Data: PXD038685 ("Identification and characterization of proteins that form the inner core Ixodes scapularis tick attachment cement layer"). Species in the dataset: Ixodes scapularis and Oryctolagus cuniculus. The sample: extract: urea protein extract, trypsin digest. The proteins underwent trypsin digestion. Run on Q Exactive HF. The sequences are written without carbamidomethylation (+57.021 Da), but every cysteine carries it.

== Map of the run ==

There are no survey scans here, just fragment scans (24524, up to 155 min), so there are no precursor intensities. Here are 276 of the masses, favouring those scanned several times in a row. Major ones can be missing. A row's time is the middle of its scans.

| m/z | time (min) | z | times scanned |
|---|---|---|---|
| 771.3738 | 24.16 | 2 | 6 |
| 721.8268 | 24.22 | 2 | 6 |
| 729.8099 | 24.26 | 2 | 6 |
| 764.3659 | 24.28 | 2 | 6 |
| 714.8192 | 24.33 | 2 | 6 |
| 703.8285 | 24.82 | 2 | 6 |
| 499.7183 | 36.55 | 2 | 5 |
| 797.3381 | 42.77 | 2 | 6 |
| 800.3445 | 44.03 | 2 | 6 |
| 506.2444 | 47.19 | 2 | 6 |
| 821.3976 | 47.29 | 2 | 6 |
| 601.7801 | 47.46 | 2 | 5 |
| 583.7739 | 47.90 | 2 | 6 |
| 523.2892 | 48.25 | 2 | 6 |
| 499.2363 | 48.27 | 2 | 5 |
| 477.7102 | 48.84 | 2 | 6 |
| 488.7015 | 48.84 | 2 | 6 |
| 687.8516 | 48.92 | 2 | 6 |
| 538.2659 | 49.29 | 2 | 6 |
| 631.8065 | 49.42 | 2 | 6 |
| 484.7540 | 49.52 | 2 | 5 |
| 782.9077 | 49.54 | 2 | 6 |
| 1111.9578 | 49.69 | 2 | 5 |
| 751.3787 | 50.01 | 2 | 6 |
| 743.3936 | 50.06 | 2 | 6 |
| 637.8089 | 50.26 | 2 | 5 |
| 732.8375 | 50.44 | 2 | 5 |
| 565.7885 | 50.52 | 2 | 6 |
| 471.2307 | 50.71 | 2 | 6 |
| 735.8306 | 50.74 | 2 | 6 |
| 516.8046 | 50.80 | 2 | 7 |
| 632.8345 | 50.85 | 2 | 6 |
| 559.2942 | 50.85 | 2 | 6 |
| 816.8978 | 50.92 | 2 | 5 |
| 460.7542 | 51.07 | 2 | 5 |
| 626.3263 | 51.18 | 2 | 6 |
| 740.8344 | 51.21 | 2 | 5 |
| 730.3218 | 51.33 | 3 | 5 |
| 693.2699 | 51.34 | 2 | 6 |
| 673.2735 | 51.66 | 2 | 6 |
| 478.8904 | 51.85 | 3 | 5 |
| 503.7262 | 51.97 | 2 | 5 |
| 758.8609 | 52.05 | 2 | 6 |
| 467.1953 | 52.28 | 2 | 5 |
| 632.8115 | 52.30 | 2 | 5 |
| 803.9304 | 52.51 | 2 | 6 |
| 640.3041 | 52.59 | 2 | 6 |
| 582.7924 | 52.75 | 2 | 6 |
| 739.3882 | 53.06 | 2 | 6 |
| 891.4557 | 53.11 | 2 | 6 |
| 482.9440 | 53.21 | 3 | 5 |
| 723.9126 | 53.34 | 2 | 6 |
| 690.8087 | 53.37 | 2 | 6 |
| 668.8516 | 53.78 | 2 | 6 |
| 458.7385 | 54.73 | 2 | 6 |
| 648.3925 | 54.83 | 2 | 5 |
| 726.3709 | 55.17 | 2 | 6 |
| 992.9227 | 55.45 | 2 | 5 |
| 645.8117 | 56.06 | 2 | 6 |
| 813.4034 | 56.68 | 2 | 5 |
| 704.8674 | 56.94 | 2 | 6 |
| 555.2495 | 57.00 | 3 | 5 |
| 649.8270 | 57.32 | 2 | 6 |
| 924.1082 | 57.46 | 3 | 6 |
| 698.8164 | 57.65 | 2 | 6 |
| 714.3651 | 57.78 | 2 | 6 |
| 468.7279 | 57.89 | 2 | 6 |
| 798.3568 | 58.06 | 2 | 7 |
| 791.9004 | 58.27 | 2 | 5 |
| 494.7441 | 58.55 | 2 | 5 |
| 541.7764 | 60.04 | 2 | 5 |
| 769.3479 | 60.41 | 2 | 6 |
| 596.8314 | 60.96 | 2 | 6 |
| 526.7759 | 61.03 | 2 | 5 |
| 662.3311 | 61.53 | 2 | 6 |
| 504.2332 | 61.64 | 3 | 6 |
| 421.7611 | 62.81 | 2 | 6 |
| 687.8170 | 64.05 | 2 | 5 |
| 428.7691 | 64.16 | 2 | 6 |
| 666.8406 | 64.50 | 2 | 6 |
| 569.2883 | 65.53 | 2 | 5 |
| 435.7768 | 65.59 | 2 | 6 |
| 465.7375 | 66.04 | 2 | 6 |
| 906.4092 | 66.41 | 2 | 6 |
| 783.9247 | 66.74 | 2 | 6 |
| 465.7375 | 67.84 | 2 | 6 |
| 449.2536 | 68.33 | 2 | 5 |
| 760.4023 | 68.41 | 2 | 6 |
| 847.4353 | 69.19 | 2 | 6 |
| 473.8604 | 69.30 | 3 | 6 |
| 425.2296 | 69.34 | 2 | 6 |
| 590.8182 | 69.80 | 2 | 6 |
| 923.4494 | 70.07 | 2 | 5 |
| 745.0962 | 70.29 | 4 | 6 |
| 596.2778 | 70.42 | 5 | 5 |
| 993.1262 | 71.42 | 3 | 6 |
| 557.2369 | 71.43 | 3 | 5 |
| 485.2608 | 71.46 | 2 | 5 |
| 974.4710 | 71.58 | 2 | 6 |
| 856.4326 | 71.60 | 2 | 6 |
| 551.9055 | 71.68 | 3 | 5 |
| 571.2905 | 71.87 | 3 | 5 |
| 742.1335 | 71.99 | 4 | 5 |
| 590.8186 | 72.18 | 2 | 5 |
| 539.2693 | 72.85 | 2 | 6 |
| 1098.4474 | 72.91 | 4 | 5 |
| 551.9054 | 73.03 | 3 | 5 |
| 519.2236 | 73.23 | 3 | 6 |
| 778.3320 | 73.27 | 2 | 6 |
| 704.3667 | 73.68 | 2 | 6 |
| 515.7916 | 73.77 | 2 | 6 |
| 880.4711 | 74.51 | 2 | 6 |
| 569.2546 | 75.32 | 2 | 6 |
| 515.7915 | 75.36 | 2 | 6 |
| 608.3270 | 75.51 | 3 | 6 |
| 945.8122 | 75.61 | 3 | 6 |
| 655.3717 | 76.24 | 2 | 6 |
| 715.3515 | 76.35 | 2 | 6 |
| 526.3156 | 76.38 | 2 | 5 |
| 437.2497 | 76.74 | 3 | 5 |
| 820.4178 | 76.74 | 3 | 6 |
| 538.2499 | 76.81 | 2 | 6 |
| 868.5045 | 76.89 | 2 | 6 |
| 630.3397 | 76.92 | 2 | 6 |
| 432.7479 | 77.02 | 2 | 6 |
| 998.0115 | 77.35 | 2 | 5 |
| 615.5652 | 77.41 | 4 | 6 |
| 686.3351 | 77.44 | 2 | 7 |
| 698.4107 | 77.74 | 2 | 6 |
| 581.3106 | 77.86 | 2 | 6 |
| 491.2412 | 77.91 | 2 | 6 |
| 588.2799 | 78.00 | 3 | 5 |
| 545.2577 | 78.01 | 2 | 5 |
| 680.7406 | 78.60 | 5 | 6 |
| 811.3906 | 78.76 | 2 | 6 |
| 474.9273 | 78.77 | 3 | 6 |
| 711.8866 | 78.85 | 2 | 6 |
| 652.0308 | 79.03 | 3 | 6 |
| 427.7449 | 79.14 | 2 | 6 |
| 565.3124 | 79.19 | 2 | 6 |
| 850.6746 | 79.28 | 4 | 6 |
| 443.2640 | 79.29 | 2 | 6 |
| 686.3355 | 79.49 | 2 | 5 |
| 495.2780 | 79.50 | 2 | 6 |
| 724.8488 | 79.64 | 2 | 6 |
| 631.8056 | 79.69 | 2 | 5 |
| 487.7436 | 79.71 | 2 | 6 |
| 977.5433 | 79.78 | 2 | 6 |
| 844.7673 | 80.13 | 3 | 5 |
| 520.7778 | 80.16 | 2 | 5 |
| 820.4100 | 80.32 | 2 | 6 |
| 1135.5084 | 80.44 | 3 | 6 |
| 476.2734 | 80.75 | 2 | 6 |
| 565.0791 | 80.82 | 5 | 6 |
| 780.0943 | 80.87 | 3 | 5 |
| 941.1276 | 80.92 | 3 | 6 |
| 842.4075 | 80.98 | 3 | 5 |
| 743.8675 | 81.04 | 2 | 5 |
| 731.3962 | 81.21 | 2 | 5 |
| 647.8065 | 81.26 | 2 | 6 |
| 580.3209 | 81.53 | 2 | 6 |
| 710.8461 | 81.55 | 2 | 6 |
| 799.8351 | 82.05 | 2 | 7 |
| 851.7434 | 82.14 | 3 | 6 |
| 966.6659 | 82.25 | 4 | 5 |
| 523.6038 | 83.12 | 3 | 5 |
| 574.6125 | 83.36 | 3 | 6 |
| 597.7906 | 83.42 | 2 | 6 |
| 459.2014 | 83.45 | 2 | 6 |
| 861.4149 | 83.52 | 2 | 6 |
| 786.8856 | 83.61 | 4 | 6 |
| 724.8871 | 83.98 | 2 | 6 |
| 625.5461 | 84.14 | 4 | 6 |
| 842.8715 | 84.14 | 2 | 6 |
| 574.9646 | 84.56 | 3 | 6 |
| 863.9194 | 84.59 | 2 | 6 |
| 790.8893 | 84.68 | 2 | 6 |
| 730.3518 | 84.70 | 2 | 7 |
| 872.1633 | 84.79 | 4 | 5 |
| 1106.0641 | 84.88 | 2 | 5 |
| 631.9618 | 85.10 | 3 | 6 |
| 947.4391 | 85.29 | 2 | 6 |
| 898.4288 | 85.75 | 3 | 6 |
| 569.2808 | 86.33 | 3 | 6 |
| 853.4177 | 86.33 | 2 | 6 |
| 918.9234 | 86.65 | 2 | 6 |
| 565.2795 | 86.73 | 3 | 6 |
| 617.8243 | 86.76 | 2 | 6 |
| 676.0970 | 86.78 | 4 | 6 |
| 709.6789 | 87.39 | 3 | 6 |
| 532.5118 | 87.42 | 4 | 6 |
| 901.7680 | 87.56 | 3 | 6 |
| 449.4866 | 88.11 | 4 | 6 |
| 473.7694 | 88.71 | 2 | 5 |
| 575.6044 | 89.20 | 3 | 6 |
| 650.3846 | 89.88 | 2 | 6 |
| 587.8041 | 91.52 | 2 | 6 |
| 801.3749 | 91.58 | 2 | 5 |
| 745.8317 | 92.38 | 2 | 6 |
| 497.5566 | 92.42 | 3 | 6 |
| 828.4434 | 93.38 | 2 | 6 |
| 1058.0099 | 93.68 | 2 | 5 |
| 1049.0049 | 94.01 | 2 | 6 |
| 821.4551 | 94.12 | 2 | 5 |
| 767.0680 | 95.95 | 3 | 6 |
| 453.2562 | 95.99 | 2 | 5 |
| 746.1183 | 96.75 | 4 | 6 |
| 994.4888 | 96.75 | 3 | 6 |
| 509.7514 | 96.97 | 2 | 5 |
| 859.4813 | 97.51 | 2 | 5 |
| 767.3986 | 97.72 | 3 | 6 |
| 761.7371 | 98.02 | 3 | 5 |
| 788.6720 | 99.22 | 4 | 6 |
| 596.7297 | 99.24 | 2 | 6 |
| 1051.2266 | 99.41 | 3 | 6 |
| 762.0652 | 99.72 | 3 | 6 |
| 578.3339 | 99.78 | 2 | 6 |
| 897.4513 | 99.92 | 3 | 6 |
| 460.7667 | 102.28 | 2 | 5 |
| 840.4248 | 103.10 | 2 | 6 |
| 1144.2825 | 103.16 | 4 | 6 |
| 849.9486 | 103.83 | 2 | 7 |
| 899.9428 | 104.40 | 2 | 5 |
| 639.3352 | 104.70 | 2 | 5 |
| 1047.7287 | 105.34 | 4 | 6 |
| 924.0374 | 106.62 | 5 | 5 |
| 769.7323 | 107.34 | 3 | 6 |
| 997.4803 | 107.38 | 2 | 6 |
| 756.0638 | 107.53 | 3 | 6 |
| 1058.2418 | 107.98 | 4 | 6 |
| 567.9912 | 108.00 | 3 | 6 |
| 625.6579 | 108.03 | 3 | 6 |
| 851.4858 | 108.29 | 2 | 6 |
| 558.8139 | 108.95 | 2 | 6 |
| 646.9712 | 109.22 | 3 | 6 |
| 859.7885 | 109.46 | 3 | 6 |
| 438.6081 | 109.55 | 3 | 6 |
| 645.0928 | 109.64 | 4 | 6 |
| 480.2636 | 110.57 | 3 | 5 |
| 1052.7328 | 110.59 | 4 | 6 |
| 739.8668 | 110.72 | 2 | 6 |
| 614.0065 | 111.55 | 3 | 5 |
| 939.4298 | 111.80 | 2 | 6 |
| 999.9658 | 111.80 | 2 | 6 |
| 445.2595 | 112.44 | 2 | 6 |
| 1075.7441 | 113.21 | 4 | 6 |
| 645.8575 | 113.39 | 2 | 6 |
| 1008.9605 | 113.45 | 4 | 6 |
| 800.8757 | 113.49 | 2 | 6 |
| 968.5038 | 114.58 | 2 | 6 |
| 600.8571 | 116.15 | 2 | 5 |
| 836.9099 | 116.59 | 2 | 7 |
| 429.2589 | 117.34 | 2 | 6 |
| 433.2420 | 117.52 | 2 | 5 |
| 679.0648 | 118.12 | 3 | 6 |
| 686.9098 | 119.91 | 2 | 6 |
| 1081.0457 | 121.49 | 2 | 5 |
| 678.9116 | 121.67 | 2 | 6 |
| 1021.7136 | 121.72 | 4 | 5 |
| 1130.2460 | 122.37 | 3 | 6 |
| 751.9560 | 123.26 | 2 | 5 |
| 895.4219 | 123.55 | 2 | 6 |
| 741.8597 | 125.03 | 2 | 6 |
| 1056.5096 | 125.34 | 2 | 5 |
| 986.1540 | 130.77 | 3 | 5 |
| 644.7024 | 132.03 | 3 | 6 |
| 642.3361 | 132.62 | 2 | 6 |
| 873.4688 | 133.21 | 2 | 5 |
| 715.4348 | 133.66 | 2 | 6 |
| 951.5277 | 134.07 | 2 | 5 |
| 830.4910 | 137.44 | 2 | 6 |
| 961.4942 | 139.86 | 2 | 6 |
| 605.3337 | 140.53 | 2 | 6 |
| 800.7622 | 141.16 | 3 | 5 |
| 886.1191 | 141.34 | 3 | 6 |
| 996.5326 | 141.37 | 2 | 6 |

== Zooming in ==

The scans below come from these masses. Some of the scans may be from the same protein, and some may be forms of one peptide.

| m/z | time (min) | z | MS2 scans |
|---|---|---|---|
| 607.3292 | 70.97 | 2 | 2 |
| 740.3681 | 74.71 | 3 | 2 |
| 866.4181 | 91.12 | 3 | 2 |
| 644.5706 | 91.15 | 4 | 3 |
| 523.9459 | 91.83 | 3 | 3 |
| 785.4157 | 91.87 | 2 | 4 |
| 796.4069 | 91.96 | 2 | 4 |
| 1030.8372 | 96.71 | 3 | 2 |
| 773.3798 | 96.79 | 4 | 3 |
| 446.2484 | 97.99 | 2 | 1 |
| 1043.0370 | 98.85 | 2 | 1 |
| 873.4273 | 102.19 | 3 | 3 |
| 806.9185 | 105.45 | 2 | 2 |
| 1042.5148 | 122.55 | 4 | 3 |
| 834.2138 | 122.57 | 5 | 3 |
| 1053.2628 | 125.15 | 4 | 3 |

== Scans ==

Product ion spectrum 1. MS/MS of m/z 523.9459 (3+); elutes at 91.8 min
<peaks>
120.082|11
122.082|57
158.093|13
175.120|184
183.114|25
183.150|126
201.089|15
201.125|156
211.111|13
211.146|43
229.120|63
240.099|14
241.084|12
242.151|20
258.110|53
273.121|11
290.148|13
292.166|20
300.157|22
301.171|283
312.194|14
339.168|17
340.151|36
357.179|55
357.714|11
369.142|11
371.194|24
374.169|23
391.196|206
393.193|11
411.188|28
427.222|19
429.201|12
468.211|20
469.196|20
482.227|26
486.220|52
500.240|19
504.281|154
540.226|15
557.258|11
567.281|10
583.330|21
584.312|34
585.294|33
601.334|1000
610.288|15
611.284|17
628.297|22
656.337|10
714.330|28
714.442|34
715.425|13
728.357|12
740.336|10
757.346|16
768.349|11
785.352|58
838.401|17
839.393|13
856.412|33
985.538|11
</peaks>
Ranking:
  DLQEVEAALPITDR (prob. 99%)
Interpreted peaks: 175.120 = y1, 290.148 = y2, 391.196 = y3, 504.281 = y4, 601.334 = y5, 301.171 = y5²⁺, 357.714 = y6²⁺, 985.538 = y9, 229.120 = b2, 357.179 = b3, 486.220 = b4, 585.294 = b5, 714.330 = b6, 856.412 = b8, 158.093 = y1-NH3, 273.121 = y2-NH3, 374.169 = y3-NH3, 584.312 = y5-NH3, 292.166 = y5-H2O²⁺, 211.111 = b2-H2O, 339.168 = b3-H2O, 340.151 = b3-NH3, 468.211 = b4-H2O, 469.196 = b4-NH3, 567.281 = b5-H2O, 768.349 = b7-NH3, 838.401 = b8-H2O, 201.125 = a2, 183.150 = LP-CO internal, 201.089 = EA internal, 211.146 = LP internal, 240.099 = QE-H2O internal, 242.151 = LQ internal, 258.110 = QE internal, 300.157 = VEA internal, 312.194 = PIT internal, 371.194 = LQE internal, 427.222 = PITD internal, 429.201 = EVEA internal

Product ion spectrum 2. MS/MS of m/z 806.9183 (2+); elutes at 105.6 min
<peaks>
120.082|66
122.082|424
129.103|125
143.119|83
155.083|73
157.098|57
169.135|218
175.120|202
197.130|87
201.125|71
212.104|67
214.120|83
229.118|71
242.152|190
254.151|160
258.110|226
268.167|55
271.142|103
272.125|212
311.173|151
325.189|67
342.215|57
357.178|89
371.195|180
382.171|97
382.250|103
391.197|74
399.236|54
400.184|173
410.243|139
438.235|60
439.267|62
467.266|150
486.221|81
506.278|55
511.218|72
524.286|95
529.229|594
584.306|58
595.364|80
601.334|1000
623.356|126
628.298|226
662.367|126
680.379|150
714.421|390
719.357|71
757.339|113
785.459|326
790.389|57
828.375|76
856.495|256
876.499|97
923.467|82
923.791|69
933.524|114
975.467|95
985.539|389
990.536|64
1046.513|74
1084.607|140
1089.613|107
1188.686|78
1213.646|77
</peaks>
Compared with scan 1, this peptide measures about 43.01 Da heavier. The peaks in common include scan 1's y1, y3, y5 and y9. Moved by the same mass: that scan's b2 to 272.125, b3 to 400.184, b4 to 529.229, b5 to 628.298, b6 to 757.339.
Ranking:
  [+43.0058]-DLQEVEAALPITDR (prob. 85%)
  anything else (prob. 15%)
Interpreted peaks: 175.120 = y1, 391.197 = y3, 601.334 = y5, 714.421 = y6, 785.459 = y7, 856.495 = y8, 985.539 = y9, 1084.607 = y10, 1213.646 = y11, 272.125 = b2, 400.184 = b3, 529.229 = b4, 628.298 = b5, 757.339 = b6, 828.375 = b7, 584.306 = y5-NH3, 382.171 = b3-H2O, 511.218 = b4-H2O, 201.125 = EV-CO internal, 229.118 = EV internal, 242.152 = LQ internal, 258.110 = QE internal, 357.178 = QEV internal, 371.195 = LQE internal, 486.221 = QEVE internal

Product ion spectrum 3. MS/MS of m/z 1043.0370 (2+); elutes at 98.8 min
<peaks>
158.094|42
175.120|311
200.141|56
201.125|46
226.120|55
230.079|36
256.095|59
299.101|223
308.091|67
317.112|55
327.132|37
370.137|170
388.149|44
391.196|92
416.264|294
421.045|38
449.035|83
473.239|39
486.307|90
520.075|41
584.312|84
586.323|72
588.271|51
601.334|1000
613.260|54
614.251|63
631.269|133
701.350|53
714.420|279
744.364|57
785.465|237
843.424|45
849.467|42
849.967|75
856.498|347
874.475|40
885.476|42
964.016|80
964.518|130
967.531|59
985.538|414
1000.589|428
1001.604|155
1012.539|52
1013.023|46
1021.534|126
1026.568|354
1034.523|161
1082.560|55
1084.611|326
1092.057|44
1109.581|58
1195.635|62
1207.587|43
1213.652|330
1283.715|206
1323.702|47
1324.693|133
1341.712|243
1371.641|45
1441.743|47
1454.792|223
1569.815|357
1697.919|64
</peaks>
Against scan 2, the neutral mass is about 472.24 Da heavier. Shared peaks include that scan's y3, y5, y6, y7, y8, y9, y10 and y11. Moved by the same mass: that scan's b2 to 744.364 (b7 here).
Ranking:
  [+43.0058]-DASAKDLQEVEAALPITDR (prob. 90%)
Interpreted peaks: 175.120 = y1, 391.196 = y3, 601.334 = y5, 714.420 = y6, 785.465 = y7, 856.498 = y8, 985.538 = y9, 1084.611 = y10, 1213.652 = y11, 1341.712 = y12, 1454.792 = y13, 1569.815 = y14, 1697.919 = y15, 849.467 = y15²⁺, 964.016 = y18²⁺, 230.079 = b2, 317.112 = b3, 388.149 = b4, 631.269 = b6, 744.364 = b7, 1371.641 = b13, 158.094 = y1-NH3, 584.312 = y5-NH3, 967.531 = y9-H2O, 1195.635 = y11-H2O, 1323.702 = y12-H2O, 1324.693 = y12-NH3, 299.101 = b3-H2O, 370.137 = b4-H2O, 613.260 = b6-H2O, 614.251 = b6-NH3, 1034.523 = precursor-NH3²⁺, 200.141 = AK internal, 849.967 = y15²⁺+i, 964.518 = y18²⁺+i

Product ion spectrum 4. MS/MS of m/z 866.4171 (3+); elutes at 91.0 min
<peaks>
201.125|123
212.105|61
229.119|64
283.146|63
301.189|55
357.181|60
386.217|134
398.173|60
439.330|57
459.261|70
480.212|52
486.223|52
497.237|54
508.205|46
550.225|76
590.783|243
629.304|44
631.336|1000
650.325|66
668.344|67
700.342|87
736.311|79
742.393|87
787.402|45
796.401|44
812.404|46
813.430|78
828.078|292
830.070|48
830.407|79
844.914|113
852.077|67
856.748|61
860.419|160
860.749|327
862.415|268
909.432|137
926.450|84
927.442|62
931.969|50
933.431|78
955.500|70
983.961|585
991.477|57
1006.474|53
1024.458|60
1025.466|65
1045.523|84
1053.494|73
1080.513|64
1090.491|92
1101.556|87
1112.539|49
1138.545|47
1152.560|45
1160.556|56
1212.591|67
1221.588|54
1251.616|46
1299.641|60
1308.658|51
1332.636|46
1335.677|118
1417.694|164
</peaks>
Ranking:
  DLQEVEAALPITDRDYDHVYGR, carrying a sodium ion in place of a proton (+21.982 Da) at an undetermined site (prob. 90%)
Interpreted peaks: 631.336 = y5, 909.432 = y7, 1024.458 = y8, 590.783 = y9²⁺, 1045.523 = y18²⁺, 828.078 = y21³⁺, 229.119 = b2, 357.181 = b3, 508.205 = b4, 991.477 = b9, 1417.694 = b13, 787.402 = b14²⁺, 844.914 = b15²⁺, 926.450 = b16²⁺, 983.961 = b17²⁺, 201.125 = a2, 480.212 = a4, 860.749 = precursor-NH3³⁺, 1025.466 = y8+i

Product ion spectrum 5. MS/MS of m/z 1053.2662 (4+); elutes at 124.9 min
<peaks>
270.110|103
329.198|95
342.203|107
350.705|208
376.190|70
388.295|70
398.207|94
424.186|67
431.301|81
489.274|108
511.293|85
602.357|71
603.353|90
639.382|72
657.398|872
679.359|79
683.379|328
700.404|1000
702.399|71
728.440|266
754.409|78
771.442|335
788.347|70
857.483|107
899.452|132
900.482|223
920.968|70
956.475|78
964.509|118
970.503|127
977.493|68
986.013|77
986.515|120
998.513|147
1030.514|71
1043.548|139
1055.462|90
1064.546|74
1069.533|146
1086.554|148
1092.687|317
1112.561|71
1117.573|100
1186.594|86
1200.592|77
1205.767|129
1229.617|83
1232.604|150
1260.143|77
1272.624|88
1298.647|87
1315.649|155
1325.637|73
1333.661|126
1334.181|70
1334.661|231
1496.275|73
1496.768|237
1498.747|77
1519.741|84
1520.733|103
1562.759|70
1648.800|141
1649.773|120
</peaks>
Ranking: not identified

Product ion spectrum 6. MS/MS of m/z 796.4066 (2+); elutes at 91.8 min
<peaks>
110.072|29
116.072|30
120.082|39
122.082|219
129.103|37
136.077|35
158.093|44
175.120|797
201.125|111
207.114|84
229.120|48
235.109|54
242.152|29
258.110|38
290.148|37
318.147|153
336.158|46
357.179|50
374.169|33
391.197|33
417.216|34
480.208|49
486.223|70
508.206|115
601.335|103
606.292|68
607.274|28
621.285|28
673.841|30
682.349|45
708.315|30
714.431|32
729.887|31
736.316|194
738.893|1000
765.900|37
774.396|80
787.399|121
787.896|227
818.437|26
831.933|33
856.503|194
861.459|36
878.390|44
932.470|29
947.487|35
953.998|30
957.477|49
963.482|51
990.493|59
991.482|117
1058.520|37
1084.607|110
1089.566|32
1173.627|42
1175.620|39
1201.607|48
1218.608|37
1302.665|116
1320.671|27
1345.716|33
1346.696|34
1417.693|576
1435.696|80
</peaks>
Relative to scan 1, this peptide measures about 21.98 Da heavier. Shared peaks include that scan's b2, b3, y1, y2, y3 and y5. Shifted by that mass: that scan's b4 to 508.206, b5 to 607.274, b6 to 736.316, b8 to 878.390.
Ranking:
  DLQEVEAALPITDR with a sodium ion in place of a proton (+21.982 Da); the site is not settled (prob. 90%)
Interpreted peaks: 175.120 = y1, 290.148 = y2, 391.197 = y3, 601.335 = y5, 856.503 = y8, 1084.607 = y10, 682.349 = y12²⁺, 738.893 = y13²⁺, 229.120 = b2, 357.179 = b3, 508.206 = b4, 607.274 = b5, 736.316 = b6, 878.390 = b8, 991.482 = b9, 1201.607 = b11, 1302.665 = b12, 1417.693 = b13, 158.093 = y1-NH3, 374.169 = y3-NH3, 1218.608 = y11-NH3, 673.841 = y12-NH3²⁺, 729.887 = y13-H2O²⁺, 201.125 = a2, 480.208 = a4, 963.482 = a9, 1173.627 = a11, 787.399 = precursor-H2O²⁺, 787.896 = precursor-NH3²⁺, 242.152 = LQ internal

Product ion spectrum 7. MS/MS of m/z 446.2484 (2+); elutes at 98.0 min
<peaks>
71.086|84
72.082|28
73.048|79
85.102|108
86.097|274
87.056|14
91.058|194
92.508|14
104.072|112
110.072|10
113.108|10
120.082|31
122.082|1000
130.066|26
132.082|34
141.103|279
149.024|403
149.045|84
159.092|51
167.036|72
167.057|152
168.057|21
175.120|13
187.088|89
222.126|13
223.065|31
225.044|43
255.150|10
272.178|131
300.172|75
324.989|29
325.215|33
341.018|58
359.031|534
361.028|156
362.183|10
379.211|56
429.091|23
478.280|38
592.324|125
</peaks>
Ranking:
  LWNVFGR (prob. 65%)
  anything else (prob. 35%)
Interpreted peaks: 175.120 = y1, 379.211 = y3, 478.280 = y4, 592.324 = y5, 300.172 = b2, 362.183 = y3-NH3, 272.178 = a2, 72.082 = V immonium, 86.097 = L/I immonium, 87.056 = N immonium, 120.082 = F immonium, 159.092 = W immonium

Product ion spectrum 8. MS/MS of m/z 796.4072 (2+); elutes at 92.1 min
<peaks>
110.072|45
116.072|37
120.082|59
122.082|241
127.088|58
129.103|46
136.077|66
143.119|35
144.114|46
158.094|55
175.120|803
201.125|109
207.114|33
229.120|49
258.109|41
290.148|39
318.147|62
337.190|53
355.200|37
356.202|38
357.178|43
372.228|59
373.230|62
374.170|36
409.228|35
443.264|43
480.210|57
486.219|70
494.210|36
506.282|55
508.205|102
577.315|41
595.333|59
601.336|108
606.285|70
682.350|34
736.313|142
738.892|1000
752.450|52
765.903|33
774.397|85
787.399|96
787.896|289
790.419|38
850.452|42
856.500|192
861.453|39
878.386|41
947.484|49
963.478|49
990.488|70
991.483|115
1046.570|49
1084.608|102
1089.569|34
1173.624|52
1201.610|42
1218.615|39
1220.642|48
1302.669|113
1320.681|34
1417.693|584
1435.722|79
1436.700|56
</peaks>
Same precursor as scan 6 and at about the same time. The peaks in common include that scan's b13, y1, y2, y5, y8, y10, y12²⁺ and y13²⁺.
Ranking:
  DLQEVEAALPITDR, carrying a sodium ion in place of a proton (+21.982 Da) at an undetermined site (prob. 90%)
Interpreted peaks: 175.120 = y1, 290.148 = y2, 601.336 = y5, 856.500 = y8, 1084.608 = y10, 682.350 = y12²⁺, 738.892 = y13²⁺, 229.120 = b2, 357.178 = b3, 508.205 = b4, 736.313 = b6, 878.386 = b8, 991.483 = b9, 1201.610 = b11, 1302.669 = b12, 1417.693 = b13, 158.094 = y1-NH3, 374.170 = y3-NH3, 1218.615 = y11-NH3, 201.125 = a2, 480.210 = a4, 963.478 = a9, 1173.624 = a11, 787.399 = precursor-H2O²⁺, 787.896 = precursor-NH3²⁺

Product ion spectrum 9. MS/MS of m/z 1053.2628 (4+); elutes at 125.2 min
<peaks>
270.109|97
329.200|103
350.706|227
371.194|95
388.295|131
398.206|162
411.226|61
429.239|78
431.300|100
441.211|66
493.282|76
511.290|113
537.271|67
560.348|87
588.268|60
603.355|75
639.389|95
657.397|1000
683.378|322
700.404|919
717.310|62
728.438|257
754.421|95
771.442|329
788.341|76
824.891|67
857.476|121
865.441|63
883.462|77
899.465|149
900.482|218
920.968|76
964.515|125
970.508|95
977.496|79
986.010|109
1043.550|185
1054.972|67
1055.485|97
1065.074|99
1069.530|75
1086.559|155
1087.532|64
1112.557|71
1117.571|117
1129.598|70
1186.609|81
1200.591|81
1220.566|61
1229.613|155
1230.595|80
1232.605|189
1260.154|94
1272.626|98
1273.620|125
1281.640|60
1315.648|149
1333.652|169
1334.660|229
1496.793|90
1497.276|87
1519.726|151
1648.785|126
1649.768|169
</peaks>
Ranking:
  LSLDLYGHAFDTWEFDESILQELSK[+43.0058]GEGEEAPGDKLK (prob. 20%)
  LSLDLYGHAFDTWEFDESILQELSKGEGEEAPGDK[+43.0058]LK (prob. 20%)
  anything else (prob. 60%)
The fragments leave the site open.
Interpreted peaks under the best match: 388.295 = y3, 560.348 = y5, 657.397 = y6, 329.200 = y6²⁺, 728.438 = y7, 857.476 = y8, 1043.550 = y10, 1229.613 = y12, 865.441 = y16²⁺, 986.010 = y18²⁺, 1281.640 = y23²⁺, 429.239 = b4, 899.465 = b8, 970.508 = b9, 1117.571 = b10, 1232.605 = b11, 1333.652 = b12, 1519.726 = b13, 1648.785 = b14, 824.891 = b14²⁺, 639.389 = y6-H2O, 920.968 = y17-NH3²⁺, 977.496 = y18-NH3²⁺, 1272.626 = y23-H2O²⁺, 411.226 = b4-H2O, 1315.648 = b12-H2O, 1054.972 = b18-H2O²⁺, 270.109 = PGD internal, 371.194 = LQE internal, 398.206 = PGDK internal, 511.290 = PGDKL internal, 1334.660 = b12+i

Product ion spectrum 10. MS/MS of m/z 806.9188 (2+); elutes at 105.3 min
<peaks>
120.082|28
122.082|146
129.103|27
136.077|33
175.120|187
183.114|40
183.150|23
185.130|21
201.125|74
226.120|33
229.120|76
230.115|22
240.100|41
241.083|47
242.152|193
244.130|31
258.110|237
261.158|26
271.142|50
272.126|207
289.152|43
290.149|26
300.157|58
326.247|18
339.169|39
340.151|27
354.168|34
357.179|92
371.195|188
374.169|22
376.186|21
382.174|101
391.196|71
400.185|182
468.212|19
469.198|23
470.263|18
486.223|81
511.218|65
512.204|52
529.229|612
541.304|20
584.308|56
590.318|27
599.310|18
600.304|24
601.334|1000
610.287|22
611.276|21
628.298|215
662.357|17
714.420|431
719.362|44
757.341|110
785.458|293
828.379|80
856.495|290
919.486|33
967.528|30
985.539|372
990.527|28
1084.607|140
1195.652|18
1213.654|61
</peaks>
The same precursor as scan 2 and at about the same time. Shared peaks include that scan's y3, y5, y6, y7, y8, y9, y10 and y11.
Ranking:
  [+43.0058]-DLQEVEAALPITDR (prob. 65%)
  anything else (prob. 35%)
Interpreted peaks: 175.120 = y1, 290.149 = y2, 391.196 = y3, 601.334 = y5, 714.420 = y6, 785.458 = y7, 856.495 = y8, 985.539 = y9, 1084.607 = y10, 1213.654 = y11, 272.126 = b2, 400.185 = b3, 529.229 = b4, 628.298 = b5, 757.341 = b6, 828.379 = b7, 374.169 = y3-NH3, 584.308 = y5-NH3, 967.528 = y9-H2O, 662.357 = y12-H2O²⁺, 382.174 = b3-H2O, 511.218 = b4-H2O, 512.204 = b4-NH3, 610.287 = b5-H2O, 611.276 = b5-NH3, 244.130 = a2, 600.304 = a5, 185.130 = AL internal, 201.125 = EV-CO internal, 229.120 = EV internal, 230.115 = QE-CO internal, 240.100 = QE-H2O internal, 242.152 = LQ internal, 258.110 = QE internal, 300.157 = VEA internal, 339.169 = QEV-H2O internal, 357.179 = QEV internal, 371.195 = LQE internal, 470.263 = LQEV internal, 486.223 = QEVE internal

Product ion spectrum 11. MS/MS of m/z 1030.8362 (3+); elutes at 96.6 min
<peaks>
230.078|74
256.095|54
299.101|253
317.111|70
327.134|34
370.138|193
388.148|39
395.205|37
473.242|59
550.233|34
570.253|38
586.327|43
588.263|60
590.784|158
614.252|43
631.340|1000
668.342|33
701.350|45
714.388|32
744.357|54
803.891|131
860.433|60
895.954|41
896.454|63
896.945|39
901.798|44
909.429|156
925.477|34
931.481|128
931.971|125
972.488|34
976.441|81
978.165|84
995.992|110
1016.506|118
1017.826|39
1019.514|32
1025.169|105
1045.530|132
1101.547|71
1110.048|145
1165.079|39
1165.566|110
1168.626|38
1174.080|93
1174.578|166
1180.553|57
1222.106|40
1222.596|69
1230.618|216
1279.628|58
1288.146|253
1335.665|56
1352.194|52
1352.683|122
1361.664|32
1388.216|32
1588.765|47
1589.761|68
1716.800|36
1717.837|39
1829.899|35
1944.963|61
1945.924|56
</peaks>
Against scan 3, the neutral mass is about 1005.43 Da heavier. The peaks in common include scan 3's b2, b3, b4 and b7. Shifted by that mass, divided by the ion's charge: scan 3's y1 to 1180.553 (y9 here), y15²⁺ to 1352.194 (y23²⁺ here).
Ranking:
  [+43.0058]-DASAKDLQEVEAALPITDRDYDHVYGR (prob. 90%)
Interpreted peaks: 395.205 = y3, 631.340 = y5, 909.429 = y7, 1180.553 = y9, 590.784 = y9²⁺, 803.891 = y13²⁺, 860.433 = y14²⁺, 895.954 = y15²⁺, 931.481 = y16²⁺, 995.992 = y17²⁺, 1045.530 = y18²⁺, 1110.048 = y19²⁺, 1174.080 = y20²⁺, 1230.618 = y21²⁺, 1288.146 = y22²⁺, 1352.194 = y23²⁺, 978.165 = y26³⁺, 230.078 = b2, 317.111 = b3, 388.148 = b4, 744.357 = b7, 1588.765 = y13-H2O, 1589.761 = y13-NH3, 1101.547 = y19-NH3²⁺, 1165.079 = y20-H2O²⁺, 1165.566 = y20-NH3²⁺, 1222.106 = y21-NH3²⁺, 1279.628 = y22-NH3²⁺, 299.101 = b3-H2O, 370.138 = b4-H2O, 614.252 = b6-NH3, 1025.169 = precursor-NH3³⁺, 550.233 = DRDY internal, 896.454 = y15²⁺+i, 1174.578 = y20²⁺+i

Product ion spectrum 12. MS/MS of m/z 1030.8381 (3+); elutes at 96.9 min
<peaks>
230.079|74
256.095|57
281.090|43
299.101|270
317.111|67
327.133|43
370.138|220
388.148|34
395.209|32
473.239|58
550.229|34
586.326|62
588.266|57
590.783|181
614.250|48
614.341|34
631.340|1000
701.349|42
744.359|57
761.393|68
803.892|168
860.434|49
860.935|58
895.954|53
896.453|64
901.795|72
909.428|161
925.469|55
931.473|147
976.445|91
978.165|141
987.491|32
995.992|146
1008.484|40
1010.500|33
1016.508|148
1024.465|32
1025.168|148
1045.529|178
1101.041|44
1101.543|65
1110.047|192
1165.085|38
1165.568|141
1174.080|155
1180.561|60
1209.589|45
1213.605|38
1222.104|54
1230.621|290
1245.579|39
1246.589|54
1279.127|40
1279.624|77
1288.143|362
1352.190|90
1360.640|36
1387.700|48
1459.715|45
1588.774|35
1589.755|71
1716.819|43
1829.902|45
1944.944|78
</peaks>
The same precursor as scan 11 and at about the same time. Shared peaks include that scan's y17²⁺, y18²⁺, y19²⁺, y20²⁺, y21²⁺, y22²⁺, y23²⁺ and y26³⁺.
Ranking:
  [+43.0058]-DASAKDLQEVEAALPITDRDYDHVYGR (prob. 90%)
Interpreted peaks: 395.209 = y3, 631.340 = y5, 909.428 = y7, 1024.465 = y8, 1180.561 = y9, 590.783 = y9²⁺, 803.892 = y13²⁺, 860.434 = y14²⁺, 895.954 = y15²⁺, 931.473 = y16²⁺, 995.992 = y17²⁺, 1045.529 = y18²⁺, 1110.047 = y19²⁺, 1174.080 = y20²⁺, 1230.621 = y21²⁺, 1288.143 = y22²⁺, 1352.190 = y23²⁺, 1387.700 = y24²⁺, 925.469 = y24³⁺, 978.165 = y26³⁺, 230.079 = b2, 317.111 = b3, 388.148 = b4, 744.359 = b7, 1588.774 = y13-H2O, 1589.755 = y13-NH3, 987.491 = y17-NH3²⁺, 1101.041 = y19-H2O²⁺, 1101.543 = y19-NH3²⁺, 1165.085 = y20-H2O²⁺, 1165.568 = y20-NH3²⁺, 1222.104 = y21-NH3²⁺, 1279.127 = y22-H2O²⁺, 1279.624 = y22-NH3²⁺, 299.101 = b3-H2O, 370.138 = b4-H2O, 614.250 = b6-NH3, 1025.168 = precursor-NH3³⁺, 550.229 = DRDY internal, 860.935 = y14²⁺+i, 896.453 = y15²⁺+i

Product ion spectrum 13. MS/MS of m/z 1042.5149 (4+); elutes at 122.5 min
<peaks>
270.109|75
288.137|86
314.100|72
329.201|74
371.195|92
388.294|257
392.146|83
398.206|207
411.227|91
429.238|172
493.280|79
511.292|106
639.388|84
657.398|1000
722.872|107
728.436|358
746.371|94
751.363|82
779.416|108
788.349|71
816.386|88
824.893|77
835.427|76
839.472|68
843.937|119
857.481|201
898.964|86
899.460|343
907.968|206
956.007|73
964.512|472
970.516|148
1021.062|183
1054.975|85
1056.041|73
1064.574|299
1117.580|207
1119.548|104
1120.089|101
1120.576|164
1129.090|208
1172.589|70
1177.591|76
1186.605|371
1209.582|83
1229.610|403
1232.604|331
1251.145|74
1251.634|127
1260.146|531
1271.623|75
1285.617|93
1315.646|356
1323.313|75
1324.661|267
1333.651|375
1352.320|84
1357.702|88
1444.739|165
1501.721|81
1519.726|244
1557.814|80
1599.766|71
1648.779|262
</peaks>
Ranking:
  LSLDLYGHAFDTWEFDESILQELSKGEGEEAPGDKLK (prob. 99%)
Interpreted peaks: 388.294 = y3, 657.398 = y6, 329.201 = y6²⁺, 728.436 = y7, 857.481 = y8, 1172.589 = y11, 1229.610 = y12, 1357.702 = y13, 1444.739 = y14, 722.872 = y14²⁺, 1557.814 = y15, 779.416 = y15²⁺, 843.937 = y16²⁺, 907.968 = y17²⁺, 964.512 = y18²⁺, 1021.062 = y19²⁺, 1064.574 = y20²⁺, 1129.090 = y21²⁺, 1186.605 = y22²⁺, 1260.146 = y23²⁺, 1324.661 = y24²⁺, 429.238 = b4, 970.516 = b9, 1117.580 = b10, 1232.604 = b11, 1333.651 = b12, 1519.726 = b13, 1648.779 = b14, 824.893 = b14²⁺, 639.388 = y6-H2O, 839.472 = y8-H2O, 835.427 = y16-NH3²⁺, 898.964 = y17-H2O²⁺, 1120.089 = y21-H2O²⁺, 1120.576 = y21-NH3²⁺, 1177.591 = y22-H2O²⁺, 1251.145 = y23-H2O²⁺, 1251.634 = y23-NH3²⁺, 411.227 = b4-H2O, 1315.646 = b12-H2O, 1501.721 = b13-H2O, 751.363 = b13-H2O²⁺, 1054.975 = b18-H2O²⁺, 270.109 = PGD internal, 288.137 = TW internal, 371.195 = LQE internal, 392.146 = EFD internal, 398.206 = PGDK internal, 511.292 = PGDKL internal

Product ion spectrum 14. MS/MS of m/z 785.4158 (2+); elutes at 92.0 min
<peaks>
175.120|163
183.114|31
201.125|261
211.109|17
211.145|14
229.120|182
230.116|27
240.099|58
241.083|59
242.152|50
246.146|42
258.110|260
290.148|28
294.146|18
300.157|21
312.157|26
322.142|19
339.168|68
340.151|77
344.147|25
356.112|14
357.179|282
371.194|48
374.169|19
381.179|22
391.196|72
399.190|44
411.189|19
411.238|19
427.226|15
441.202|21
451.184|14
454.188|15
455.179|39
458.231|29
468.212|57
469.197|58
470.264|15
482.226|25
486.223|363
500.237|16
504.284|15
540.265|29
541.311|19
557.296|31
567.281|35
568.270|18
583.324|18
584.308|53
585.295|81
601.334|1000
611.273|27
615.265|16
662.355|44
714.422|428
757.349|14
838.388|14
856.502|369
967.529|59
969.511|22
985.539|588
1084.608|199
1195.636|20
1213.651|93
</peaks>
Same neutral mass as scan 1, at another charge and at about the same time. Recurring here: scan 1's b4, b5, y1, y2, y3, y4, y5 and y9.
Ranking:
  DLQEVEAALPITDR (prob. 99%)
Interpreted peaks: 175.120 = y1, 290.148 = y2, 391.196 = y3, 504.284 = y4, 601.334 = y5, 714.422 = y6, 856.502 = y8, 985.539 = y9, 1084.608 = y10, 1213.651 = y11, 229.120 = b2, 357.179 = b3, 486.223 = b4, 585.295 = b5, 374.169 = y3-NH3, 583.324 = y5-H2O, 584.308 = y5-NH3, 967.529 = y9-H2O, 1195.636 = y11-H2O, 662.355 = y12-H2O²⁺, 211.109 = b2-H2O, 339.168 = b3-H2O, 340.151 = b3-NH3, 468.212 = b4-H2O, 469.197 = b4-NH3, 567.281 = b5-H2O, 568.270 = b5-NH3, 201.125 = a2, 458.231 = a4, 557.296 = a5, 211.145 = LP internal, 230.116 = QE-CO internal, 240.099 = QE-H2O internal, 242.152 = LQ internal, 258.110 = QE internal, 300.157 = VEA internal, 371.194 = LQE internal, 470.264 = LQEV internal

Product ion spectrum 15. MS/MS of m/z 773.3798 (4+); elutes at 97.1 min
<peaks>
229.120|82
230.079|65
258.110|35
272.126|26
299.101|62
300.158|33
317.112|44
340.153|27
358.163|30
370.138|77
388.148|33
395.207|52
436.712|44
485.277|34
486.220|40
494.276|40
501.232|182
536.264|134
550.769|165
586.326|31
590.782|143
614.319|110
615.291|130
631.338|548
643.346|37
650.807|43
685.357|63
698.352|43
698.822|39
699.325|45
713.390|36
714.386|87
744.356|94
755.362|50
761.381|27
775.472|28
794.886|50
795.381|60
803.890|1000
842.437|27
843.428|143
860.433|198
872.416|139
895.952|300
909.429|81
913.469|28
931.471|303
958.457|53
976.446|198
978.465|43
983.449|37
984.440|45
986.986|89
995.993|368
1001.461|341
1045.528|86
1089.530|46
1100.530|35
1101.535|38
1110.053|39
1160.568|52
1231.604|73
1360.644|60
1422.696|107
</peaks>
Same neutral mass as scan 12, at another charge and at about the same time. Recurring here: that scan's y9²⁺, y13²⁺, y14²⁺, y15²⁺, y16²⁺, y17²⁺, y18²⁺ and y19²⁺.
Ranking:
  [+43.0058]-DASAKDLQEVEAALPITDRDYDHVYGR (prob. 80%)
  anything else (prob. 20%)
Interpreted peaks: 395.207 = y3, 494.276 = y4, 631.338 = y5, 909.429 = y7, 590.782 = y9²⁺, 698.822 = y11²⁺, 755.362 = y12²⁺, 803.890 = y13²⁺, 536.264 = y13³⁺, 860.433 = y14²⁺, 895.952 = y15²⁺, 931.471 = y16²⁺, 995.993 = y17²⁺, 1045.528 = y18²⁺, 1110.053 = y19²⁺, 230.079 = b2, 317.112 = b3, 388.148 = b4, 744.356 = b7, 872.416 = b8, 436.712 = b8²⁺, 1001.461 = b9, 501.232 = b9²⁺, 1100.530 = b10, 550.769 = b10²⁺, 615.291 = b11²⁺, 650.807 = b12²⁺, 794.886 = y13-H2O²⁺, 795.381 = y13-NH3²⁺, 986.986 = y17-H2O²⁺, 1101.535 = y19-NH3²⁺, 1422.696 = y25-NH3²⁺, 299.101 = b3-H2O, 370.138 = b4-H2O, 983.449 = b9-H2O, 984.440 = b9-NH3, 229.120 = DL internal, 258.110 = QE internal, 272.126 = EAA internal, 300.158 = VEA internal, 340.153 = EVE-H2O internal, 358.163 = EVE internal, 485.277 = KDLQ internal, 486.220 = DLQE internal, 698.352 = PITDRD internal, 699.325 = y11²⁺+i

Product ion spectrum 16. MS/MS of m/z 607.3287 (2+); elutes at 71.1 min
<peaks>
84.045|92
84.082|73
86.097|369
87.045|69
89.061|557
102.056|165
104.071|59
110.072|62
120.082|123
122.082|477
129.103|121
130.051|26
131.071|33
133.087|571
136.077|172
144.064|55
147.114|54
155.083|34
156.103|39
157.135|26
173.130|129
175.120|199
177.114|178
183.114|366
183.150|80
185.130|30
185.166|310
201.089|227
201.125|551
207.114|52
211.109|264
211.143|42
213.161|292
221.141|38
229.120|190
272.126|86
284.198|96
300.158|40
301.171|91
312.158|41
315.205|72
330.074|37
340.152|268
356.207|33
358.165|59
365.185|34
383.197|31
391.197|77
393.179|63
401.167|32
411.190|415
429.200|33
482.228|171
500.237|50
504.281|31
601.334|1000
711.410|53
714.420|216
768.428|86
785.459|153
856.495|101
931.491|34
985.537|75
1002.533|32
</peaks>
Compared with scan 1, this peptide measures about 356.17 Da lighter. The peaks in common include scan 1's y1, y3, y4, y5, y5²⁺ and y9. Shifted by that mass: that scan's b5 to 229.120 (b2 here), b6 to 358.165 (b3 here), b8 to 500.237 (b5 here).
Ranking:
  EVEAALPITDR (prob. 99%)
Interpreted peaks: 175.120 = y1, 391.197 = y3, 504.281 = y4, 601.334 = y5, 301.171 = y5²⁺, 714.420 = y6, 785.459 = y7, 856.495 = y8, 985.537 = y9, 229.120 = b2, 358.165 = b3, 429.200 = b4, 500.237 = b5, 768.428 = y7-NH3, 211.109 = b2-H2O, 340.152 = b3-H2O, 411.190 = b4-H2O, 482.228 = b5-H2O, 102.056 = a1, 201.125 = a2, 157.135 = AL-CO internal, 185.130 = AL internal, 201.089 = EA internal, 272.126 = EAA internal, 300.158 = VEA internal, 84.045 = E-H2O immonium, 86.097 = L/I immonium

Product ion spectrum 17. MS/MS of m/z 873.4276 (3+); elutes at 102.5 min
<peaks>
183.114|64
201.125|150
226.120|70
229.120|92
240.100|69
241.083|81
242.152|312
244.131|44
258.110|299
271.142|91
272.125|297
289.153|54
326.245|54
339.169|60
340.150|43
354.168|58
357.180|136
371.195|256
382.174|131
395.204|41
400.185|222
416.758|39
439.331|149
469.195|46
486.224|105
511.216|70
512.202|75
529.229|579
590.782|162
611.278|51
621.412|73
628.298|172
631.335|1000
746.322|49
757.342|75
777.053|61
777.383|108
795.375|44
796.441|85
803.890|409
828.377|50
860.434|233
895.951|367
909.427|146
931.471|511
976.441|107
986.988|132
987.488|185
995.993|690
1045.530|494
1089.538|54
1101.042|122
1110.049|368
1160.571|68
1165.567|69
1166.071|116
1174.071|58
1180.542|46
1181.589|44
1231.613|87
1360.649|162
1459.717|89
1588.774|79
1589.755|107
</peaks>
Against scan 11, the neutral mass is about 472.23 Da lighter. Shared peaks include that scan's y13²⁺, y14²⁺, y15²⁺, y16²⁺, y17²⁺, y18²⁺, y19²⁺ and y20²⁺. Shifted by that mass: that scan's b7 to 272.125 (b2 here).
Ranking:
  [+43.0058]-DLQEVEAALPITDRDYDHVYGR (prob. 55%)
  anything else (prob. 45%)
Interpreted peaks: 395.204 = y3, 631.335 = y5, 909.427 = y7, 590.782 = y9²⁺, 803.890 = y13²⁺, 860.434 = y14²⁺, 895.951 = y15²⁺, 931.471 = y16²⁺, 995.993 = y17²⁺, 1045.530 = y18²⁺, 1110.049 = y19²⁺, 1174.071 = y20²⁺, 272.125 = b2, 400.185 = b3, 529.229 = b4, 628.298 = b5, 757.342 = b6, 828.377 = b7, 1588.774 = y13-H2O, 1589.755 = y13-NH3, 795.375 = y13-NH3²⁺, 986.988 = y17-H2O²⁺, 1101.042 = y19-H2O²⁺, 1165.567 = y20-NH3²⁺, 382.174 = b3-H2O, 511.216 = b4-H2O, 512.202 = b4-NH3, 244.131 = a2, 201.125 = EV-CO internal, 229.120 = EV internal, 240.100 = QE-H2O internal, 242.152 = LQ internal, 258.110 = QE internal, 339.169 = QEV-H2O internal, 357.180 = QEV internal, 371.195 = LQE internal, 486.224 = QEVE internal, 987.488 = y17-H2O²⁺+i, 1166.071 = y20-NH3²⁺+i

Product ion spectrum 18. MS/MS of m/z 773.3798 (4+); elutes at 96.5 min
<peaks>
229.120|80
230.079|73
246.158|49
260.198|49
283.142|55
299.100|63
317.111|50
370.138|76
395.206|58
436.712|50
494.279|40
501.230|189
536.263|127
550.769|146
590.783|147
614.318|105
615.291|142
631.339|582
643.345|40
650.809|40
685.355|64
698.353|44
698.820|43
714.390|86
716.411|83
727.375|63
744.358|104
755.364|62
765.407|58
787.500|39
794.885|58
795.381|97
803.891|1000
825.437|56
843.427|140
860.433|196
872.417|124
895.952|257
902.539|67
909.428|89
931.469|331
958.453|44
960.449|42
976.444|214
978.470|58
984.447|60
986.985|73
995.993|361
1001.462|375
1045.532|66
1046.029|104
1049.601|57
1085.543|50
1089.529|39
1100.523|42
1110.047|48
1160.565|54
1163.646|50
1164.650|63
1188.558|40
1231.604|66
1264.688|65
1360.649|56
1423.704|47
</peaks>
Same neutral mass as scan 12, at another charge and at about the same time. Recurring here: that scan's y9²⁺, y13²⁺, y14²⁺, y15²⁺, y16²⁺, y17²⁺, y18²⁺ and y19²⁺.
Ranking:
  [+43.0058]-DASAKDLQEVEAALPITDRDYDHVYGR (prob. 75%)
  anything else (prob. 25%)
Interpreted peaks: 395.206 = y3, 494.279 = y4, 631.339 = y5, 909.428 = y7, 590.783 = y9²⁺, 698.820 = y11²⁺, 755.364 = y12²⁺, 803.891 = y13²⁺, 536.263 = y13³⁺, 860.433 = y14²⁺, 895.952 = y15²⁺, 931.469 = y16²⁺, 995.993 = y17²⁺, 1045.532 = y18²⁺, 1110.047 = y19²⁺, 230.079 = b2, 317.111 = b3, 744.358 = b7, 872.417 = b8, 436.712 = b8²⁺, 1001.462 = b9, 501.230 = b9²⁺, 1100.523 = b10, 550.769 = b10²⁺, 615.291 = b11²⁺, 650.809 = b12²⁺, 794.885 = y13-H2O²⁺, 795.381 = y13-NH3²⁺, 986.985 = y17-H2O²⁺, 299.100 = b3-H2O, 370.138 = b4-H2O, 229.120 = DL internal, 698.353 = PITDRD internal, 1046.029 = y18²⁺+i

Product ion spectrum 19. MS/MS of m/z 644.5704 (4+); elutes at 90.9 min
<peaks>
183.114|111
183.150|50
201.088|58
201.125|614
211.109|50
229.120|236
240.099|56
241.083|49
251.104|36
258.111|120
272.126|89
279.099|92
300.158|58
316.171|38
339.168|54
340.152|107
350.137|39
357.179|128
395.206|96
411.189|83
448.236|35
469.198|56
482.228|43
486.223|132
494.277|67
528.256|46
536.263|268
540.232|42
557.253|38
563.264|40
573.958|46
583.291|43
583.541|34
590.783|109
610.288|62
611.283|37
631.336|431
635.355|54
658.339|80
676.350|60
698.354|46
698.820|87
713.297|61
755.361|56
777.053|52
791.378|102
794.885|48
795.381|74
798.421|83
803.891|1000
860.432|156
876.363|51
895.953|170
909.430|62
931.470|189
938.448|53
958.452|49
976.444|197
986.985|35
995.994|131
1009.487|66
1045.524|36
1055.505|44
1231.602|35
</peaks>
Relative to scan 4, the neutral mass is about 21.98 Da lighter. Recurring here: scan 4's b2, b3, y5, y7, y9²⁺ and y18²⁺. Shifted by that mass: scan 4's b4 to 486.223.
Ranking:
  DLQEVEAALPITDRDYDHVYGR (prob. 99%)
Interpreted peaks: 395.206 = y3, 494.277 = y4, 631.336 = y5, 316.171 = y5²⁺, 909.430 = y7, 590.783 = y9²⁺, 698.820 = y11²⁺, 755.361 = y12²⁺, 803.891 = y13²⁺, 536.263 = y13³⁺, 860.432 = y14²⁺, 573.958 = y14³⁺, 895.953 = y15²⁺, 931.470 = y16²⁺, 995.994 = y17²⁺, 1045.524 = y18²⁺, 229.120 = b2, 357.179 = b3, 486.223 = b4, 794.885 = y13-H2O²⁺, 795.381 = y13-NH3²⁺, 986.985 = y17-H2O²⁺, 211.109 = b2-H2O, 339.168 = b3-H2O, 340.152 = b3-NH3, 469.198 = b4-NH3, 201.125 = a2, 201.088 = EA internal, 240.099 = QE-H2O internal, 251.104 = DY-CO internal, 258.111 = QE internal, 272.126 = EAA internal, 279.099 = DY internal, 300.158 = VEA internal, 698.354 = PITDRD internal

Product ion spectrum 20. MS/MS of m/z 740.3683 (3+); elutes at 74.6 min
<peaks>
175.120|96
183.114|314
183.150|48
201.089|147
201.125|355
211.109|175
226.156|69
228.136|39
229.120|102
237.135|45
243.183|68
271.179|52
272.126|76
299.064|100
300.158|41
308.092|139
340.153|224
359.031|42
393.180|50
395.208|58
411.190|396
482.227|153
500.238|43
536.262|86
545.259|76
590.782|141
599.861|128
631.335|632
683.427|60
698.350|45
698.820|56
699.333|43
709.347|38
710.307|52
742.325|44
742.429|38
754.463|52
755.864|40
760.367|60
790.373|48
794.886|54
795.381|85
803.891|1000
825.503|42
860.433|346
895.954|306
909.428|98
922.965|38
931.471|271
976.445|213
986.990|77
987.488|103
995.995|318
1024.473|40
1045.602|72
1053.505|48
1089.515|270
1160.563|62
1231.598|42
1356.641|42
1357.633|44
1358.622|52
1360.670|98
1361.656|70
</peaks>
Compared with scan 19, the neutral mass is about 356.17 Da lighter. The peaks in common include scan 19's y7, y9²⁺, y11²⁺, y13²⁺, y14²⁺, y15²⁺, y16²⁺ and y17²⁺.
Ranking:
  EVEAALPITDRDYDHVYGR (prob. 99%)
Interpreted peaks: 175.120 = y1, 395.208 = y3, 631.335 = y5, 909.428 = y7, 590.782 = y9²⁺, 698.820 = y11²⁺, 803.891 = y13²⁺, 860.433 = y14²⁺, 895.954 = y15²⁺, 931.471 = y16²⁺, 995.995 = y17²⁺, 229.120 = b2, 500.238 = b5, 794.886 = b14²⁺, 795.381 = y13-NH3²⁺, 922.965 = y16-NH3²⁺, 986.990 = y17-H2O²⁺, 987.488 = y17-NH3²⁺, 211.109 = b2-H2O, 340.153 = b3-H2O, 411.190 = b4-H2O, 482.227 = b5-H2O, 201.125 = a2, 201.089 = EA internal, 237.135 = HV internal, 272.126 = EAA internal, 300.158 = VEA internal, 698.350 = PITDRD internal

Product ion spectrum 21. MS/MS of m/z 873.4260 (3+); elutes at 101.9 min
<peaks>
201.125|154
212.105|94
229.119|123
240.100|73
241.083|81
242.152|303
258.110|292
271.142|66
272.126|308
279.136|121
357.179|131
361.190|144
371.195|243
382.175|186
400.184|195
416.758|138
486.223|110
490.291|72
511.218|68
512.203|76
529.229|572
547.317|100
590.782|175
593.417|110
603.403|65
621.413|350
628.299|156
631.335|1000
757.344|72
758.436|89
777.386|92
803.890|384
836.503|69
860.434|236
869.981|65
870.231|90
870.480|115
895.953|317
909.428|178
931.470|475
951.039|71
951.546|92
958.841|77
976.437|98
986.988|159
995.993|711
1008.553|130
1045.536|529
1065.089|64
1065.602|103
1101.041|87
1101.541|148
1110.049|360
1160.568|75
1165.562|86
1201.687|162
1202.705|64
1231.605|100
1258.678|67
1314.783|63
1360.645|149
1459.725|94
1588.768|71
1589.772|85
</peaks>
Relative to scan 19, the neutral mass is about 43.00 Da heavier. The peaks in common include scan 19's y5, y7, y9²⁺, y13²⁺, y14²⁺, y15²⁺, y16²⁺ and y17²⁺. Shifted by that mass: scan 19's b2 to 272.126, b3 to 400.184, b4 to 529.229.
Ranking:
  [+43.0058]-DLQEVEAALPITDRDYDHVYGR (prob. 60%)
  anything else (prob. 40%)
Interpreted peaks: 631.335 = y5, 909.428 = y7, 590.782 = y9²⁺, 803.890 = y13²⁺, 860.434 = y14²⁺, 895.953 = y15²⁺, 931.470 = y16²⁺, 995.993 = y17²⁺, 1110.049 = y19²⁺, 272.126 = b2, 400.184 = b3, 529.229 = b4, 628.299 = b5, 757.344 = b6, 1588.768 = y13-H2O, 986.988 = y17-H2O²⁺, 1101.041 = y19-H2O²⁺, 1101.541 = y19-NH3²⁺, 1165.562 = y20-NH3²⁺, 382.175 = b3-H2O, 511.218 = b4-H2O, 512.203 = b4-NH3, 201.125 = EV-CO internal, 229.119 = EV internal, 240.100 = QE-H2O internal, 242.152 = LQ internal, 258.110 = QE internal, 357.179 = QEV internal, 371.195 = LQE internal, 486.223 = QEVE internal, 1589.772 = y13-H2O+i

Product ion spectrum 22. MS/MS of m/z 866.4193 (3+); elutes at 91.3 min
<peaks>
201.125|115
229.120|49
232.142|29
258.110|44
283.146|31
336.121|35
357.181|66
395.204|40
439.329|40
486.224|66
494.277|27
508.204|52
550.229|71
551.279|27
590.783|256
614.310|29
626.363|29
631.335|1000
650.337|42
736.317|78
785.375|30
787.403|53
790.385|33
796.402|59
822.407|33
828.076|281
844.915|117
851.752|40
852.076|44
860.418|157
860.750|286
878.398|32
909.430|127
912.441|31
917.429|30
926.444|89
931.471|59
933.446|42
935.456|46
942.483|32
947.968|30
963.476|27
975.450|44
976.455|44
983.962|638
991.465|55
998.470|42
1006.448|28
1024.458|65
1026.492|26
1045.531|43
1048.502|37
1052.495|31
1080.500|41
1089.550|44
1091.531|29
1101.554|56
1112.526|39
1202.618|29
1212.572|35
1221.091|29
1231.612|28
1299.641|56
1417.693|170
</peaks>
The same precursor as scan 4 and at about the same time. A modification may sit on another residue here, which would move the fragments between the two sites. Shared peaks include scan 4's b15²⁺, b16²⁺, b17²⁺, y5, y7, y8, y9²⁺ and y21³⁺.
Ranking:
  DLQEVEAALPITDRDYDHVYGR and a sodium ion in place of a proton (+21.982 Da), position not fixed by the fragments (prob. 90%)
Interpreted peaks: 232.142 = y2, 395.204 = y3, 494.277 = y4, 631.335 = y5, 909.430 = y7, 1024.458 = y8, 590.783 = y9²⁺, 931.471 = y16²⁺, 790.385 = y20³⁺, 828.076 = y21³⁺, 229.120 = b2, 357.181 = b3, 486.224 = b4, 736.317 = b6, 878.398 = b8, 1417.693 = b13, 787.403 = b14²⁺, 844.915 = b15²⁺, 926.444 = b16²⁺, 983.962 = b17²⁺, 1052.495 = b18²⁺, 614.310 = y5-NH3, 1006.448 = y8-H2O, 998.470 = y17-NH3²⁺, 1112.526 = y19-NH3²⁺, 975.450 = b17-NH3²⁺, 201.125 = a2, 860.750 = precursor-NH3³⁺, 258.110 = QE internal, 508.204 = QEVE[+21.9819] internal, 550.229 = DRDY internal

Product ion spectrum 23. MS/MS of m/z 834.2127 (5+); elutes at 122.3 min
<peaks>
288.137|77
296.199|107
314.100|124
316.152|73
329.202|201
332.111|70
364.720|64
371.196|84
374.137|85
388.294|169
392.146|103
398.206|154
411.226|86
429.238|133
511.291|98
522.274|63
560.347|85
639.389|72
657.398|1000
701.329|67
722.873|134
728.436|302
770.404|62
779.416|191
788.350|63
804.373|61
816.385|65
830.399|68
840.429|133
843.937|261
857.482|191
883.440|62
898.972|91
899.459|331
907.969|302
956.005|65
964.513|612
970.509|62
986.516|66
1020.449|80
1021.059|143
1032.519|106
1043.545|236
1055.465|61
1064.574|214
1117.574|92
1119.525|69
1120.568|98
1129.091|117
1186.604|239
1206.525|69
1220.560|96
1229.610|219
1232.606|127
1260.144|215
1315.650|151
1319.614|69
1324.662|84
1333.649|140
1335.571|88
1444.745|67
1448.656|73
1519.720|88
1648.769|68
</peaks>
Same neutral mass as scan 13, in a different charge state and at about the same time. Shared peaks include scan 13's y17²⁺, y18²⁺, y19²⁺, y20²⁺, y21²⁺, y22²⁺, y23²⁺ and y24²⁺.
Ranking:
  LSLDLYGHAFDTWEFDESILQELSKGEGEEAPGDKLK (prob. 99%)
Interpreted peaks: 388.294 = y3, 560.347 = y5, 657.398 = y6, 329.202 = y6²⁺, 728.436 = y7, 364.720 = y7²⁺, 857.482 = y8, 986.516 = y9, 1043.545 = y10, 522.274 = y10²⁺, 1229.610 = y12, 1444.745 = y14, 722.873 = y14²⁺, 779.416 = y15²⁺, 843.937 = y16²⁺, 907.969 = y17²⁺, 964.513 = y18²⁺, 1021.059 = y19²⁺, 1064.574 = y20²⁺, 1129.091 = y21²⁺, 1186.604 = y22²⁺, 1260.144 = y23²⁺, 840.429 = y23³⁺, 1324.662 = y24²⁺, 883.440 = y24³⁺, 429.238 = b4, 899.459 = b8, 970.509 = b9, 1117.574 = b10, 1232.606 = b11, 1333.649 = b12, 1519.720 = b13, 1648.769 = b14, 1020.449 = b17²⁺, 639.389 = y6-H2O, 770.404 = y15-H2O²⁺, 898.972 = y17-H2O²⁺, 956.005 = y18-NH3²⁺, 1120.568 = y21-NH3²⁺, 296.199 = b3-H2O, 411.226 = b4-H2O, 1315.650 = b12-H2O, 288.137 = TW internal, 314.100 = DES-H2O internal, 316.152 = SLD internal, 332.111 = DES internal, 371.196 = LQE internal, 374.137 = EFD-H2O internal, 392.146 = EFD internal, 398.206 = PGDK internal, 511.291 = PGDKL internal

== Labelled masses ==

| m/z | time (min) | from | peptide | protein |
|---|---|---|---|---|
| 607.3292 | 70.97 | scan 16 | EVEAALPITDR | Putative vitellogenin-2 (A0A4D5RG15) |
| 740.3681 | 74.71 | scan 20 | EVEAALPITDRDYDHVYGR | Putative vitellogenin-2 (A0A4D5RG15) |
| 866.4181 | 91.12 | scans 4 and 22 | DLQEVEAALPITDRDYDHVYGR with a sodium ion in place of a proton (+21.982 Da) (unlocalised) | Putative vitellogenin-2 (A0A4D5RG15) |
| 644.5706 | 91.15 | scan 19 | DLQEVEAALPITDRDYDHVYGR | Putative vitellogenin-2 (A0A4D5RG15) |
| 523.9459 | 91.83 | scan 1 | DLQEVEAALPITDR | Putative vitellogenin-2 (A0A4D5RG15) |
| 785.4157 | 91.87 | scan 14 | DLQEVEAALPITDR | Putative vitellogenin-2 (A0A4D5RG15) |
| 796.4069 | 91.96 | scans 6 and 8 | DLQEVEAALPITDR plus a sodium ion in place of a proton (+21.982 Da), site not determined | Putative vitellogenin-2 (A0A4D5RG15) |
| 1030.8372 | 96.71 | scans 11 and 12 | [+43.0058]-DASAKDLQEVEAALPITDRDYDHVYGR | Putative vitellogenin-2 (A0A4D5RG15) |
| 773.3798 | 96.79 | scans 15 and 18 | [+43.0058]-DASAKDLQEVEAALPITDRDYDHVYGR (uncertain) | Putative vitellogenin-2 (A0A4D5RG15), if the peptide is right |
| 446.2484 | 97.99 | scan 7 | LWNVFGR (uncertain) | Putative vitellogenin-2 (A0A4D5RG15), if the peptide is right |
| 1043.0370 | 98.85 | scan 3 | [+43.0058]-DASAKDLQEVEAALPITDR | Putative vitellogenin-2 (A0A4D5RG15) |
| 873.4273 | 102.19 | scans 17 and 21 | [+43.0058]-DLQEVEAALPITDRDYDHVYGR (uncertain) | Putative vitellogenin-2 (A0A4D5RG15), if the peptide is right |
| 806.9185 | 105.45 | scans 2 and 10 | [+43.0058]-DLQEVEAALPITDR | Putative vitellogenin-2 (A0A4D5RG15) |
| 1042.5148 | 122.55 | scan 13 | LSLDLYGHAFDTWEFDESILQELSKGEGEEAPGDKLK | Putative vitellogenin-2 (A0A4D5RG15) |
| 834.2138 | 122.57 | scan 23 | LSLDLYGHAFDTWEFDESILQELSKGEGEEAPGDKLK | Putative vitellogenin-2 (A0A4D5RG15) |
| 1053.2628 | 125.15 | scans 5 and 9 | LSLDLYGHAFDTWEFDESILQELSK[+43.0058]GEGEEAPGDKLK (only a guess) | Putative vitellogenin-2 (A0A4D5RG15), if the peptide is right |

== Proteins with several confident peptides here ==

- Scans 1, 2, 3, 4, 6, 8, 11, 12, 13, 14, 16, 19, 20, 22 and 23: 7 peptides of Putative vitellogenin-2 (A0A4D5RG15). These scans cover residues 747-810 of its 1537 residues. Scans 7, 9, 10, 15, 17, 18 and 21 may belong here too.